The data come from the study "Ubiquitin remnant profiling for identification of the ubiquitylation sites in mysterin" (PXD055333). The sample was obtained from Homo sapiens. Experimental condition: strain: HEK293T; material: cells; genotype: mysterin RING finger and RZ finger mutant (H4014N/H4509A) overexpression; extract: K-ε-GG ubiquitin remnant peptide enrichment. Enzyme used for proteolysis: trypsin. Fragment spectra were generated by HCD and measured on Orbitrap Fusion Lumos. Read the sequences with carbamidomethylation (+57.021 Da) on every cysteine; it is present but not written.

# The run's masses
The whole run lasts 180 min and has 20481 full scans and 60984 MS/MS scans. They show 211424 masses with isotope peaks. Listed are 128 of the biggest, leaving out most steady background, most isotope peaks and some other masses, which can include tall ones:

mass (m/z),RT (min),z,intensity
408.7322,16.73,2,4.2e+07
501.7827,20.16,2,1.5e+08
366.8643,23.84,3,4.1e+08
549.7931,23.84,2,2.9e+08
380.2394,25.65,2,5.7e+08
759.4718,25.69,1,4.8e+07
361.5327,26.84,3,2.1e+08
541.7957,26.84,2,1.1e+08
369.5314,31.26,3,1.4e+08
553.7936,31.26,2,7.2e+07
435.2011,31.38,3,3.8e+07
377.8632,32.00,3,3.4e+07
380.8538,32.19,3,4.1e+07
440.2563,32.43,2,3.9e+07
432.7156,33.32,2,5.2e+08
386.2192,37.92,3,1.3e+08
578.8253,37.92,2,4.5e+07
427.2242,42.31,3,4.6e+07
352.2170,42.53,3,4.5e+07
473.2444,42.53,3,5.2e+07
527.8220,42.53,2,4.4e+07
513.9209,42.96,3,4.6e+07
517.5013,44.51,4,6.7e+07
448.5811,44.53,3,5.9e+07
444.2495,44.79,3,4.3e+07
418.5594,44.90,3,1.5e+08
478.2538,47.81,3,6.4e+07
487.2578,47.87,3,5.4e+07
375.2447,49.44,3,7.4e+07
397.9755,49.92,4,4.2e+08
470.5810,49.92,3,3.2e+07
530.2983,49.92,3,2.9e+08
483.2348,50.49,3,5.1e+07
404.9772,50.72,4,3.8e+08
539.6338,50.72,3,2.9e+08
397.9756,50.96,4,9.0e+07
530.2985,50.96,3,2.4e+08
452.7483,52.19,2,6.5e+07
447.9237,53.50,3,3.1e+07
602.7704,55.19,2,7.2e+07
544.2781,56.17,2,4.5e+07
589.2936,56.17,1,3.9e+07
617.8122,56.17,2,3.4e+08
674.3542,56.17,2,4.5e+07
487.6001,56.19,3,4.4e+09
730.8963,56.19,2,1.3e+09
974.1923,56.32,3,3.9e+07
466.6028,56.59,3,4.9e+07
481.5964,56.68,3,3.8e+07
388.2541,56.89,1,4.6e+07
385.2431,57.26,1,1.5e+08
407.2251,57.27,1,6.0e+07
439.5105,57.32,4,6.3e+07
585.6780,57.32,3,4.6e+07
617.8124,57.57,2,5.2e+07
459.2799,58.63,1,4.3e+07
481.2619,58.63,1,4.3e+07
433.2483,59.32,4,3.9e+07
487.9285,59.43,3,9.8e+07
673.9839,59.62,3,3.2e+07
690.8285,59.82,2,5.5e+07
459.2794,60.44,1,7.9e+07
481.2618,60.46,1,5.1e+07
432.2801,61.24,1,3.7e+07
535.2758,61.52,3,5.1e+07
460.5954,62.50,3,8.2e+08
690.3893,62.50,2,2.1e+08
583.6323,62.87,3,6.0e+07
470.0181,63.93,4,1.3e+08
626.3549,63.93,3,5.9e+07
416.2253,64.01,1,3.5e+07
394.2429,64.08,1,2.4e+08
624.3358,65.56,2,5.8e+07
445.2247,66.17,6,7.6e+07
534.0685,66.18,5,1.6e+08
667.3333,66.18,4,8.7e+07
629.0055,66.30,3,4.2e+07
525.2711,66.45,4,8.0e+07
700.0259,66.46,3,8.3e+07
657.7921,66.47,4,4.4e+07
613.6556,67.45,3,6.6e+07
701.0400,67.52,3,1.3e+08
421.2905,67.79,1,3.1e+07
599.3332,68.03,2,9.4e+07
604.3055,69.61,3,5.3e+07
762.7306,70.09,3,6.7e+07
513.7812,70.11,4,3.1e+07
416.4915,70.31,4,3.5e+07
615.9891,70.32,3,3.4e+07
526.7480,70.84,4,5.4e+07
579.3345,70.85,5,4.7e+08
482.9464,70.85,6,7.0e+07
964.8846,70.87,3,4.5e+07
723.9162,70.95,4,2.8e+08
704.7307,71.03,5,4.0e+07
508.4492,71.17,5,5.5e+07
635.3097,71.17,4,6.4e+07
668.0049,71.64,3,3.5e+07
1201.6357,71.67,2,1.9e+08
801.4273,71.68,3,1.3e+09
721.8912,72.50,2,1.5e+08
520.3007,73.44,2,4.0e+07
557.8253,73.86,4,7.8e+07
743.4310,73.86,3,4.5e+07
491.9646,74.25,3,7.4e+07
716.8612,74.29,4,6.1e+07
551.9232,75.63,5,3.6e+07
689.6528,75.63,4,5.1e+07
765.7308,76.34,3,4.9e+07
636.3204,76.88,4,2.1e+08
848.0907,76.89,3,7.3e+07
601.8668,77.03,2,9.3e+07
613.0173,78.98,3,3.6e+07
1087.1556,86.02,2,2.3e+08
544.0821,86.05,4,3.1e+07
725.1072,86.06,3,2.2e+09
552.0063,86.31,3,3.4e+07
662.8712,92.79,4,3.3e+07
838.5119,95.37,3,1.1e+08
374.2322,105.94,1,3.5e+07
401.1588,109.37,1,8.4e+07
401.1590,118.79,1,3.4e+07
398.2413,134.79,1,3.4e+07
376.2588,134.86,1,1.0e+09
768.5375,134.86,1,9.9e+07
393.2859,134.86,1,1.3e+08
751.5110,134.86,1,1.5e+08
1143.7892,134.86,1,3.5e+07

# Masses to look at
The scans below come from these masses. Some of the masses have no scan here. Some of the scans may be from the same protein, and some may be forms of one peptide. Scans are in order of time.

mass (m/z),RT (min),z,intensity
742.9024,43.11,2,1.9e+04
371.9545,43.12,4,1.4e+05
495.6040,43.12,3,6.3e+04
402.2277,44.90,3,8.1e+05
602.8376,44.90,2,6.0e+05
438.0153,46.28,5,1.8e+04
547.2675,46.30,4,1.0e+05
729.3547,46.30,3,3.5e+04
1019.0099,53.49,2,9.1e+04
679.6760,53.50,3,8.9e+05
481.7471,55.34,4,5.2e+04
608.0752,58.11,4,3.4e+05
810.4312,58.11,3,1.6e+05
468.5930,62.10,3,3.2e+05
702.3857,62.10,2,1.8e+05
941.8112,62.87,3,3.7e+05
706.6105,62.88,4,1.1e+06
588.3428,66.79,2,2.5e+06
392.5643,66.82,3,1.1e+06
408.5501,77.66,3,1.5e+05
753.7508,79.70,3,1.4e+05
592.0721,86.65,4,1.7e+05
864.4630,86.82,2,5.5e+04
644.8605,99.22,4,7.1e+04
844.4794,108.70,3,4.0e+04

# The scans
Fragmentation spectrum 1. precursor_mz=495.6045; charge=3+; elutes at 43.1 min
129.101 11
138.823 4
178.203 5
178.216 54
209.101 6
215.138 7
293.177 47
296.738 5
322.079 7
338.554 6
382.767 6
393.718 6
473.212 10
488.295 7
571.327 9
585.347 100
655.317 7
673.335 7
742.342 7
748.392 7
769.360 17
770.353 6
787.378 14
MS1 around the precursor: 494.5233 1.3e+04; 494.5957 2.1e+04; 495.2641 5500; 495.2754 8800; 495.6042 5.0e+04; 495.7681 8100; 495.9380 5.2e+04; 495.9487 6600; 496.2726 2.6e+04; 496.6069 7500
Best match: TYHALSNLPK(gg)AR (0.90)
Source protein: 26S proteasome non-ATPase regulatory subunit 11 (PSMD11, O00231)
Fragment annotation:
| m/z | ion |
|---|---|
| 293.177 | y(4)^2 |
| 473.212 | b(4) |
| 488.295 | y(3) |
| 585.347 | y(4) |
| 655.317 | b(6)-H2O |
| 673.335 | b(6) |
| 769.360 | b(7)-H2O |
| 770.353 | b(7)-NH3 |
| 787.378 | b(7) |

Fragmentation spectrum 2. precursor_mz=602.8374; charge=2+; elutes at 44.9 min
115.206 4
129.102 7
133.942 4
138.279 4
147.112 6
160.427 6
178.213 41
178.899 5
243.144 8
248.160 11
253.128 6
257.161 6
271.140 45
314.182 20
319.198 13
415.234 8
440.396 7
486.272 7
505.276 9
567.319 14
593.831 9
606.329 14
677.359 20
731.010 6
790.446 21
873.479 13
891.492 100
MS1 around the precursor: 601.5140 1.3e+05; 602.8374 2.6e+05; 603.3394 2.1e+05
Best match: AK(gg)TLATWATK (0.99)
Source protein: Importin subunit beta-1 (KPNB1, Q14974)
Fragment annotation:
| m/z | ion |
|---|---|
| 129.102 | y(1)-H2O |
| 147.112 | y(1) |
| 248.160 | y(2) |
| 314.182 | b(2) |
| 319.198 | y(3) |
| 415.234 | b(3) |
| 505.276 | y(4) |
| 567.319 | y(9)^2 |
| 593.831 | p-H2O^2 |
| 606.329 | y(5) |
| 677.359 | y(6) |
| 790.446 | y(7) |
| 873.479 | y(8)-H2O |
| 891.492 | y(8) |

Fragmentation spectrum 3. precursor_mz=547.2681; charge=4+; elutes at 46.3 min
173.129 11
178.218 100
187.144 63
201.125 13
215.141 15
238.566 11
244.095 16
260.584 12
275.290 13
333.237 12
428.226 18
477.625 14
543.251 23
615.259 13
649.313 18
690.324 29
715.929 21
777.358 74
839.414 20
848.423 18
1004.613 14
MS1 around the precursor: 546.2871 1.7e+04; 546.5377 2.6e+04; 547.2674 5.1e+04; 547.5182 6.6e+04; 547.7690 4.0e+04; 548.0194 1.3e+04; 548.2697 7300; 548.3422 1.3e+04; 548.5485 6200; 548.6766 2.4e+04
Best match: TLK(gg)GHTDSVQDISFDHSGK (0.90)
Source protein: Platelet-activating factor acetylhydrolase IB subunit beta (PAFAH1B1, P43034)
Fragment annotation:
| m/z | ion |
|---|---|
| 173.129 | IS-CO internal |
| 187.144 | a(2) |
| 201.125 | IS internal |
| 215.141 | b(2) |
| 244.095 | QD internal |
| 428.226 | y(4) |
| 543.251 | y(5) |
| 690.324 | y(6) |
| 777.358 | y(7) |

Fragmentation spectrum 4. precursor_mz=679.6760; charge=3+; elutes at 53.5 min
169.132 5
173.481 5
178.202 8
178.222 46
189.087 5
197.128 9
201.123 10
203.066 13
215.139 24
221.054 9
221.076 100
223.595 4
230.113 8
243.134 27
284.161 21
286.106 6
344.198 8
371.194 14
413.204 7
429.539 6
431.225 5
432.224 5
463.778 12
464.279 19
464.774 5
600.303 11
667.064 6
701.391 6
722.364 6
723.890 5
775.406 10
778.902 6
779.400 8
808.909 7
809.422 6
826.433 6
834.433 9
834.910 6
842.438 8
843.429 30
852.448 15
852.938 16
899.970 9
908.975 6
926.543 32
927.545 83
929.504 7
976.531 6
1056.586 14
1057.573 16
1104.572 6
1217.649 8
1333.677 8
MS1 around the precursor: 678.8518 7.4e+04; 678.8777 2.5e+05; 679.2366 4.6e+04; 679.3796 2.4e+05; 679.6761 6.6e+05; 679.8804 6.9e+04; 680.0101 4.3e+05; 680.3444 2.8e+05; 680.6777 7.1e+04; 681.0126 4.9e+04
Best match: LEQTQK(gg)SKPVFSESLSD (0.85) or LEQTQKSK(gg)PVFSESLSD (0.10)
Localization is not certain.
Source protein: Mitochondrial import inner membrane translocase subunit Tim8 A (TIMM8A, O60220)
Fragment annotation, assuming the first:
| m/z | ion |
|---|---|
| 203.066 | y(2)-H2O |
| 215.139 | a(2) |
| 221.076 | y(2) |
| 243.134 | b(2) |
| 344.198 | PVF internal |
| 371.194 | b(3) |
| 413.204 | b(6)-NH3^2 |
| 600.303 | b(5) |
| 808.909 | b(13)^2 |
| 842.438 | b(6) |
| 843.429 | b(14)-H2O^2 |
| 852.448 | b(14)^2 |
| 899.970 | b(15)-H2O^2 |
| 908.975 | b(15)^2 |
| 1057.573 | b(8) |

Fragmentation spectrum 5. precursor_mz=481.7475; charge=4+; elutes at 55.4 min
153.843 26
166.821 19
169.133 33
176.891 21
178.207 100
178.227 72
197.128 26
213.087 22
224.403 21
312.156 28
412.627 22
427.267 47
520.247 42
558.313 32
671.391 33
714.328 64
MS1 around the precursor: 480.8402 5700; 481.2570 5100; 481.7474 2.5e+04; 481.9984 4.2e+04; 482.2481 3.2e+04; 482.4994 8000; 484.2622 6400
Best match: ALK(gg)MIVDPVEPHGEM(ox)K (0.90)
Source protein: Transcription intermediary factor 1-beta (TRIM28, Q13263)
Fragment annotation:
| m/z | ion |
|---|---|
| 312.156 | VDP internal |
| 427.267 | b(3) |
| 520.247 | y(9)^2 |
| 558.313 | b(4) |
| 671.391 | b(5) |
| 714.328 | y(6) |

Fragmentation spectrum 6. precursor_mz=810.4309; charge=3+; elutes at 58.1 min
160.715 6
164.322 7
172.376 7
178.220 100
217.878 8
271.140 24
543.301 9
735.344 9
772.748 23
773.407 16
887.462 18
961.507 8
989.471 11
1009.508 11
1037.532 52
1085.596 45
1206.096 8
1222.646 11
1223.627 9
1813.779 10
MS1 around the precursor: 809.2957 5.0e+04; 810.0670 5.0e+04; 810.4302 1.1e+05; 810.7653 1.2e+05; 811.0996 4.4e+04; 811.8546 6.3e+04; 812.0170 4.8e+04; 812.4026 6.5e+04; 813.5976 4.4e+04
Best match: LK(gg)GSGVTTYSVHPGTVQSELVR (0.60) or other (0.40)
Source protein: Retinol dehydrogenase 11 (RDH11, Q8TC12), if the peptide is right
Fragment annotation:
| m/z | ion |
|---|---|
| 543.301 | y(10)^2 |
| 887.462 | y(16)^2 |
| 1037.532 | y(20)^2 |
| 1085.596 | y(10) |
| 1222.646 | y(11) |

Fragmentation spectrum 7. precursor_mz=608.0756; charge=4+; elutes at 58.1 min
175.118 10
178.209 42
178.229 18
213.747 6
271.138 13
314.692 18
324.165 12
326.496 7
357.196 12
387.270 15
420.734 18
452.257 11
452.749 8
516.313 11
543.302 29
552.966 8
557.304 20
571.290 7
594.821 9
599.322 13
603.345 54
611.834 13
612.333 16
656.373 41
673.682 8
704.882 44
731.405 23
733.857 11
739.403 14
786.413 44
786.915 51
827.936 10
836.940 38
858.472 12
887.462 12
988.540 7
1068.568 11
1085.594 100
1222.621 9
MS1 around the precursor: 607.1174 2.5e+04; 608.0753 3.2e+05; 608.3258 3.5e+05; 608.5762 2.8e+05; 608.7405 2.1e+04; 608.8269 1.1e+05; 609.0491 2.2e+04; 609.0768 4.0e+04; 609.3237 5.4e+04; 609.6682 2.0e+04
Best match: LK(gg)GSGVTTYSVHPGTVQSELVR (0.99)
Source protein: Retinol dehydrogenase 11 (RDH11, Q8TC12)
Fragment annotation:
| m/z | ion |
|---|---|
| 175.118 | y(1) |
| 324.165 | SVH internal |
| 357.196 | y(6)-H2O^2 |
| 387.270 | y(3) |
| 420.734 | b(8)-H2O^2 |
| 516.313 | y(4) |
| 543.302 | y(10)^2 |
| 557.304 | b(5) |
| 603.345 | y(5) |
| 611.834 | y(11)^2 |
| 612.333 | y(11)^2 isotope |
| 656.373 | b(6) |
| 704.882 | y(13)^2 |
| 731.405 | y(6) |
| 739.403 | b(7)-H2O |
| 786.413 | y(14)^2 |
| 786.915 | y(14)^2 isotope |
| 827.936 | y(15)-H2O^2 |
| 836.940 | y(15)^2 |
| 858.472 | b(8) |
| 887.462 | y(16)^2 |
| 988.540 | y(9) |
| 1068.568 | y(10)-NH3 |
| 1085.594 | y(10) |

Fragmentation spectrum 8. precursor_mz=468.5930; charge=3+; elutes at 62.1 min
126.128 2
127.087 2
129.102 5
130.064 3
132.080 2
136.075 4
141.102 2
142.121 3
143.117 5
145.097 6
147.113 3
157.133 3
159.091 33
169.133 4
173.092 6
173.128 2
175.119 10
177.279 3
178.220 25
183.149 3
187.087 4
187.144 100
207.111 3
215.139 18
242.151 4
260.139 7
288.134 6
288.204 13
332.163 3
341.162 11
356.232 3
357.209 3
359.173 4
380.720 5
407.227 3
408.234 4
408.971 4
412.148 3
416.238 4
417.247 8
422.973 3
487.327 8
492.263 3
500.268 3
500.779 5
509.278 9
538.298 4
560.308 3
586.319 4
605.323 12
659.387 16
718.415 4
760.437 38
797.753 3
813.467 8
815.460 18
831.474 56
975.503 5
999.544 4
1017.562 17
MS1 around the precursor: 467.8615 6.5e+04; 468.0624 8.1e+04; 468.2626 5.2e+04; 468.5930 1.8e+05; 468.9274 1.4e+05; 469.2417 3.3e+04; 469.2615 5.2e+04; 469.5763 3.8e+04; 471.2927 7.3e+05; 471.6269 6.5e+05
Best match: TLATWATK(gg)ELR (0.99)
Source protein: Importin subunit beta-1 (KPNB1, Q14974)
Fragment annotation:
| m/z | ion |
|---|---|
| 145.097 | AT-CO internal |
| 159.091 | Imm-W |
| 173.092 | AT internal |
| 175.119 | y(1) |
| 187.144 | a(2) |
| 215.139 | b(2) |
| 260.139 | TW-CO internal |
| 288.134 | TW internal |
| 288.204 | y(2) |
| 341.162 | ATW-H2O internal |
| 359.173 | ATW internal |
| 380.720 | y(5)^2 |
| 407.227 | y(6)-H2O^2 |
| 416.238 | y(6)^2 |
| 417.247 | y(3) |
| 500.268 | y(7)-H2O^2 |
| 509.278 | y(7)^2 |
| 586.319 | y(9)-H2O^2 |
| 659.387 | y(4) |
| 760.437 | y(5) |
| 813.467 | y(6)-H2O |
| 831.474 | y(6) |
| 999.544 | y(7)-H2O |
| 1017.562 | y(7) |

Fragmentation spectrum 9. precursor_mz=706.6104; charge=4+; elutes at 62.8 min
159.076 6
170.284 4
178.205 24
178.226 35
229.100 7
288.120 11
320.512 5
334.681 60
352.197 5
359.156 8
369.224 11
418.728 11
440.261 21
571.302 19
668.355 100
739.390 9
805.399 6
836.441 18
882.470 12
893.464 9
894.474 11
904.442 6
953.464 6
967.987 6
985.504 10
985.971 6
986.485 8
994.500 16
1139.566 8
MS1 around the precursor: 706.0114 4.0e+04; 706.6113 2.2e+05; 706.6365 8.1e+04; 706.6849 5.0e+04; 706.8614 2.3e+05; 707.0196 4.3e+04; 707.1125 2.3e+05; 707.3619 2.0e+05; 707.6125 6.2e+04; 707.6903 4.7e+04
Best match: SAEAFGK(gg)IVAERPGTNSTGPAPMAPPR (0.90)
Source protein: Transcription intermediary factor 1-beta (TRIM28, Q13263)
Fragment annotation:
| m/z | ion |
|---|---|
| 159.076 | b(2) |
| 229.100 | PM internal |
| 288.120 | b(3) |
| 334.681 | y(6)^2 |
| 352.197 | y(3)-NH3 |
| 359.156 | b(4) |
| 369.224 | y(3) |
| 418.728 | y(8)^2 |
| 440.261 | y(4) |
| 571.302 | y(5) |
| 668.355 | y(6) |
| 739.390 | y(7) |
| 836.441 | y(8) |
| 893.464 | y(9) |
| 985.971 | b(19)-NH3^2 |
| 994.500 | y(10) |

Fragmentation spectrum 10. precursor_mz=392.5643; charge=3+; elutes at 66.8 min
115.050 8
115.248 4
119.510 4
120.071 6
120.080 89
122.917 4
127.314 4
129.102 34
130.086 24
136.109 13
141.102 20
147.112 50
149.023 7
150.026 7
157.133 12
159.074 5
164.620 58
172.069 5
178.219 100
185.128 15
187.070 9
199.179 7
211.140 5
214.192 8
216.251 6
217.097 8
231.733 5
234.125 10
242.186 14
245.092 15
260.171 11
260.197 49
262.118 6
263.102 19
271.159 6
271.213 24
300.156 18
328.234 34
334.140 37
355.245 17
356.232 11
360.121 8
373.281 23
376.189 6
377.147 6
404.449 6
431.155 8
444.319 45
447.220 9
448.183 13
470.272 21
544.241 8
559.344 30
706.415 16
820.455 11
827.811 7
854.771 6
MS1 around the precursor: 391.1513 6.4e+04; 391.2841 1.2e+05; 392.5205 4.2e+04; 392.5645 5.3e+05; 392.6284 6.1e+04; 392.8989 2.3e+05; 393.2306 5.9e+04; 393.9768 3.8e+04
Best match: K(gg)INFDALLK (0.99)
Source protein: Bax inhibitor 1 (TMBIM6, P55061)
Fragment annotation:
| m/z | ion |
|---|---|
| 120.080 | Imm-F |
| 129.102 | y(1)-H2O |
| 130.086 | y(1)-NH3 |
| 147.112 | y(1) |
| 242.186 | y(2)-H2O |
| 260.197 | y(2) |
| 300.156 | DAL internal |
| 328.234 | a(2) |
| 334.140 | FDA internal |
| 356.232 | b(2) |
| 373.281 | y(3) |
| 377.147 | NFD internal |
| 444.319 | y(4) |
| 448.183 | NFDA internal |
| 470.272 | b(3) |
| 559.344 | y(5) |
| 706.415 | y(6) |
| 820.455 | y(7) |

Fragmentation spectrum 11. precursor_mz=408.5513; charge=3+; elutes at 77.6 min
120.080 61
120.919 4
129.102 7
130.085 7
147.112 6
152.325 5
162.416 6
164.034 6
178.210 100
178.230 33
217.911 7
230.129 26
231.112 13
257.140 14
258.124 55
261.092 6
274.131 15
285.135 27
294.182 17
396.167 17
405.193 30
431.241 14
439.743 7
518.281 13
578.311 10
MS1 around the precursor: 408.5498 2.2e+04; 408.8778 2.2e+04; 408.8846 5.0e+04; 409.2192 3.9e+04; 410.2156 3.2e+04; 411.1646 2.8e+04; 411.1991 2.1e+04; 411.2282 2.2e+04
Best match: unassigned

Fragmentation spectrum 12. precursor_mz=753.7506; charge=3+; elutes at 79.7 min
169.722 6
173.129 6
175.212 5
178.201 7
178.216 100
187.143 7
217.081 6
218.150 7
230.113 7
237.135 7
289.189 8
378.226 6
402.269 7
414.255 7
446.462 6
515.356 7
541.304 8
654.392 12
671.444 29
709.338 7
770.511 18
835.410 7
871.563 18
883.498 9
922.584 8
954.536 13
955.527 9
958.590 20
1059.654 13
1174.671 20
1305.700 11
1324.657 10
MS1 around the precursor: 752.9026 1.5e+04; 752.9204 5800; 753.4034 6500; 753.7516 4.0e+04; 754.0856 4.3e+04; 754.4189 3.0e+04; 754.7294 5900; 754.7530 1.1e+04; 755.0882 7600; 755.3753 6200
Best match: K(gg)AVQLTQAMDTSTVGVLLAAK (0.99)
Source protein: Protein transport protein Sec31A (SEC31A, O94979)
Fragment annotation:
| m/z | ion |
|---|---|
| 217.081 | DT internal |
| 218.150 | y(2) |
| 230.113 | TQ internal |
| 289.189 | y(3) |
| 378.226 | b(6)^2 |
| 402.269 | y(4) |
| 515.356 | y(5) |
| 541.304 | b(4) |
| 654.392 | b(5) |
| 671.444 | y(7) |
| 770.511 | y(8) |
| 871.563 | y(9) |
| 883.498 | b(7) |
| 954.536 | b(8) |
| 958.590 | y(10) |
| 1059.654 | y(11) |
| 1174.671 | y(12) |
| 1305.700 | y(13) |

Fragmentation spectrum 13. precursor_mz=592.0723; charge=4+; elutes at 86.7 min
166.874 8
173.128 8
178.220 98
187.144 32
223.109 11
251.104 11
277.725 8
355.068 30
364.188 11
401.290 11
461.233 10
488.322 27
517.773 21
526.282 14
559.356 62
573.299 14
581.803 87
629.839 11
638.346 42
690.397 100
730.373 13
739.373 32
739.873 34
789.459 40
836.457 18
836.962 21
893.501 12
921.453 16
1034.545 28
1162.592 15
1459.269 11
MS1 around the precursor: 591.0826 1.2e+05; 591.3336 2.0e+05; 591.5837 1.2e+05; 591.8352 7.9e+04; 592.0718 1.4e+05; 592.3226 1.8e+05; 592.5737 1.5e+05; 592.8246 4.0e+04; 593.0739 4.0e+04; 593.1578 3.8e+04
Best match: K(gg)VQHQDALQISDVVMASLLR (0.99)
Source protein: Importin subunit beta-1 (KPNB1, Q14974)
Fragment annotation:
| m/z | ion |
|---|---|
| 401.290 | y(3) |
| 461.233 | b(7)^2 |
| 488.322 | y(4) |
| 517.773 | b(8)^2 |
| 526.282 | b(13)^3 |
| 559.356 | y(5) |
| 573.299 | b(9)-NH3^2 |
| 581.803 | b(9)^2 |
| 629.839 | b(10)-NH3^2 |
| 638.346 | b(10)^2 |
| 690.397 | y(6) |
| 730.373 | b(12)-H2O^2 |
| 739.373 | b(12)^2 |
| 739.873 | b(12)^2 isotope |
| 789.459 | y(7) |
| 921.453 | b(7) |
| 1034.545 | b(8) |
| 1162.592 | b(9) |

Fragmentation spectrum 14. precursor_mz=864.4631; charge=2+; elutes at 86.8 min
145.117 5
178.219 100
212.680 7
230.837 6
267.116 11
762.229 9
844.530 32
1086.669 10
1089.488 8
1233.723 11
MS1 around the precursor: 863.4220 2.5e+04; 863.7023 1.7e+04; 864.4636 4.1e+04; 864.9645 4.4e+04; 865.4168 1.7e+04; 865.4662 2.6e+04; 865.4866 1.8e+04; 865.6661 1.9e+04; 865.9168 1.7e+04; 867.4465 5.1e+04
Best match: YMEAFK(gg)PFLGIGLK (0.60) or other (0.40)
Source protein: Importin subunit beta-1 (KPNB1, Q14974), if the peptide is right
Fragment annotation:
| m/z | ion |
|---|---|
| 267.116 | a(2) |
| 844.530 | y(8) |
| 1086.669 | y(9) |
| 1233.723 | y(10) |

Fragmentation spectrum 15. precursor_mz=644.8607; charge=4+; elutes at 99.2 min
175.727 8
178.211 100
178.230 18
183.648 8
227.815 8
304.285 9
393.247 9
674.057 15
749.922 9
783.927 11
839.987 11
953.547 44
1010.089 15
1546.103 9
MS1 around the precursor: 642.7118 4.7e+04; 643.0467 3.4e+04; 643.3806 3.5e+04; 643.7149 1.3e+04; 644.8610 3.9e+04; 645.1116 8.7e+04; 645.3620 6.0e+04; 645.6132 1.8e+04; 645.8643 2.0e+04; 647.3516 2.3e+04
Best match: TGQAAELGGLLK(gg)YVRPFLNSISK (0.55) or TGQAAELGGLLKYVRPFLNSISK(gg) (0.05) or other (0.40)
Localization is not certain.
Source protein: 26S proteasome non-ATPase regulatory subunit 11 (PSMD11, O00231), if the peptide is right
Fragment annotation, assuming the first:
| m/z | ion |
|---|---|
| 839.987 | y(13)^2 |
| 953.547 | y(16)^2 |
| 1010.089 | y(17)^2 |

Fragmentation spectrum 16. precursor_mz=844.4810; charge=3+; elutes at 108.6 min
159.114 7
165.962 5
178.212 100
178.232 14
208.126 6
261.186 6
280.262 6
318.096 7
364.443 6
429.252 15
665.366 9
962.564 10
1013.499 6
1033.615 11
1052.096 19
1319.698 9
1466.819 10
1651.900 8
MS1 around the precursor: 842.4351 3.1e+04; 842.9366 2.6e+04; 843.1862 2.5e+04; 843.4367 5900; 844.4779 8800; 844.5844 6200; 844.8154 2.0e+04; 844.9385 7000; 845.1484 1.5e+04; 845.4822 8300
Best match: SVK(gg)PQILSVFGDIALAIGGEFKK (0.60) or other (0.40)
Source protein: Importin subunit beta-1 (KPNB1, Q14974), if the peptide is right
Fragment annotation:
| m/z | ion |
|---|---|
| 159.114 | a(2) |
| 429.252 | b(3) |
| 665.366 | y(6) |
| 962.564 | y(9) |
| 1033.615 | y(10) |
| 1052.096 | y(20)^2 |
| 1651.900 | y(16) |

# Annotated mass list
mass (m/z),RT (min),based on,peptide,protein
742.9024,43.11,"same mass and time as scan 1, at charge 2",TYHALSNLPK(gg)AR,PSMD11
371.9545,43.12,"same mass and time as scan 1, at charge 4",TYHALSNLPK(gg)AR,PSMD11
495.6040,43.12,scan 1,TYHALSNLPK(gg)AR,PSMD11
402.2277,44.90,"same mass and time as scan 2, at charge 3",AK(gg)TLATWATK,KPNB1
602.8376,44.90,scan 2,AK(gg)TLATWATK,KPNB1
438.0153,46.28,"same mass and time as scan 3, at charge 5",TLK(gg)GHTDSVQDISFDHSGK,PAFAH1B1
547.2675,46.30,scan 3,TLK(gg)GHTDSVQDISFDHSGK,PAFAH1B1
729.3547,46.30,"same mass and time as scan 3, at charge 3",TLK(gg)GHTDSVQDISFDHSGK,PAFAH1B1
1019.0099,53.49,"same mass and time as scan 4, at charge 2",LEQTQK(gg)SKPVFSESLSD (site uncertain),TIMM8A
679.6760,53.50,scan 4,LEQTQK(gg)SKPVFSESLSD (site uncertain),TIMM8A
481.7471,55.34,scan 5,ALK(gg)MIVDPVEPHGEM(ox)K,TRIM28
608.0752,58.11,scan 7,LK(gg)GSGVTTYSVHPGTVQSELVR,RDH11
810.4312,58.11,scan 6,LK(gg)GSGVTTYSVHPGTVQSELVR (uncertain),"RDH11, if the peptide is right"
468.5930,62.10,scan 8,TLATWATK(gg)ELR,KPNB1
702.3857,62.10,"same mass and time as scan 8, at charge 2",TLATWATK(gg)ELR,KPNB1
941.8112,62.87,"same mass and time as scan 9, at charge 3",SAEAFGK(gg)IVAERPGTNSTGPAPMAPPR,TRIM28
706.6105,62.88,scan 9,SAEAFGK(gg)IVAERPGTNSTGPAPMAPPR,TRIM28
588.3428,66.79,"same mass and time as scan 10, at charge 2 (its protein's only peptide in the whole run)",K(gg)INFDALLK,TMBIM6 (rests on one peptide)
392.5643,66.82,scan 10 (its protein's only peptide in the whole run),K(gg)INFDALLK,TMBIM6 (rests on one peptide)
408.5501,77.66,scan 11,unassigned,-
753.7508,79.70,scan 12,K(gg)AVQLTQAMDTSTVGVLLAAK,SEC31A
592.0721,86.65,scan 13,K(gg)VQHQDALQISDVVMASLLR,KPNB1
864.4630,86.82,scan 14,YMEAFK(gg)PFLGIGLK (uncertain),"KPNB1, if the peptide is right"
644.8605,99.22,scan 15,TGQAAELGGLLK(gg)YVRPFLNSISK (uncertain),"PSMD11, if the peptide is right"
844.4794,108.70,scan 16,SVK(gg)PQILSVFGDIALAIGGEFKK (uncertain),"KPNB1, if the peptide is right"

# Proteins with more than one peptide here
- Scans 2, 8 and 13: 3 peptides of Importin subunit beta-1 (KPNB1, Q14974). These scans cover residues 594-613 and 858-870 of its 876 residues. Scans 14 and 16 may belong here too.
- Scans 5 and 9: 2 peptides of Transcription intermediary factor 1-beta (TRIM28, Q13263). These scans cover residues 375-390 and 401-427 of its 835 residues.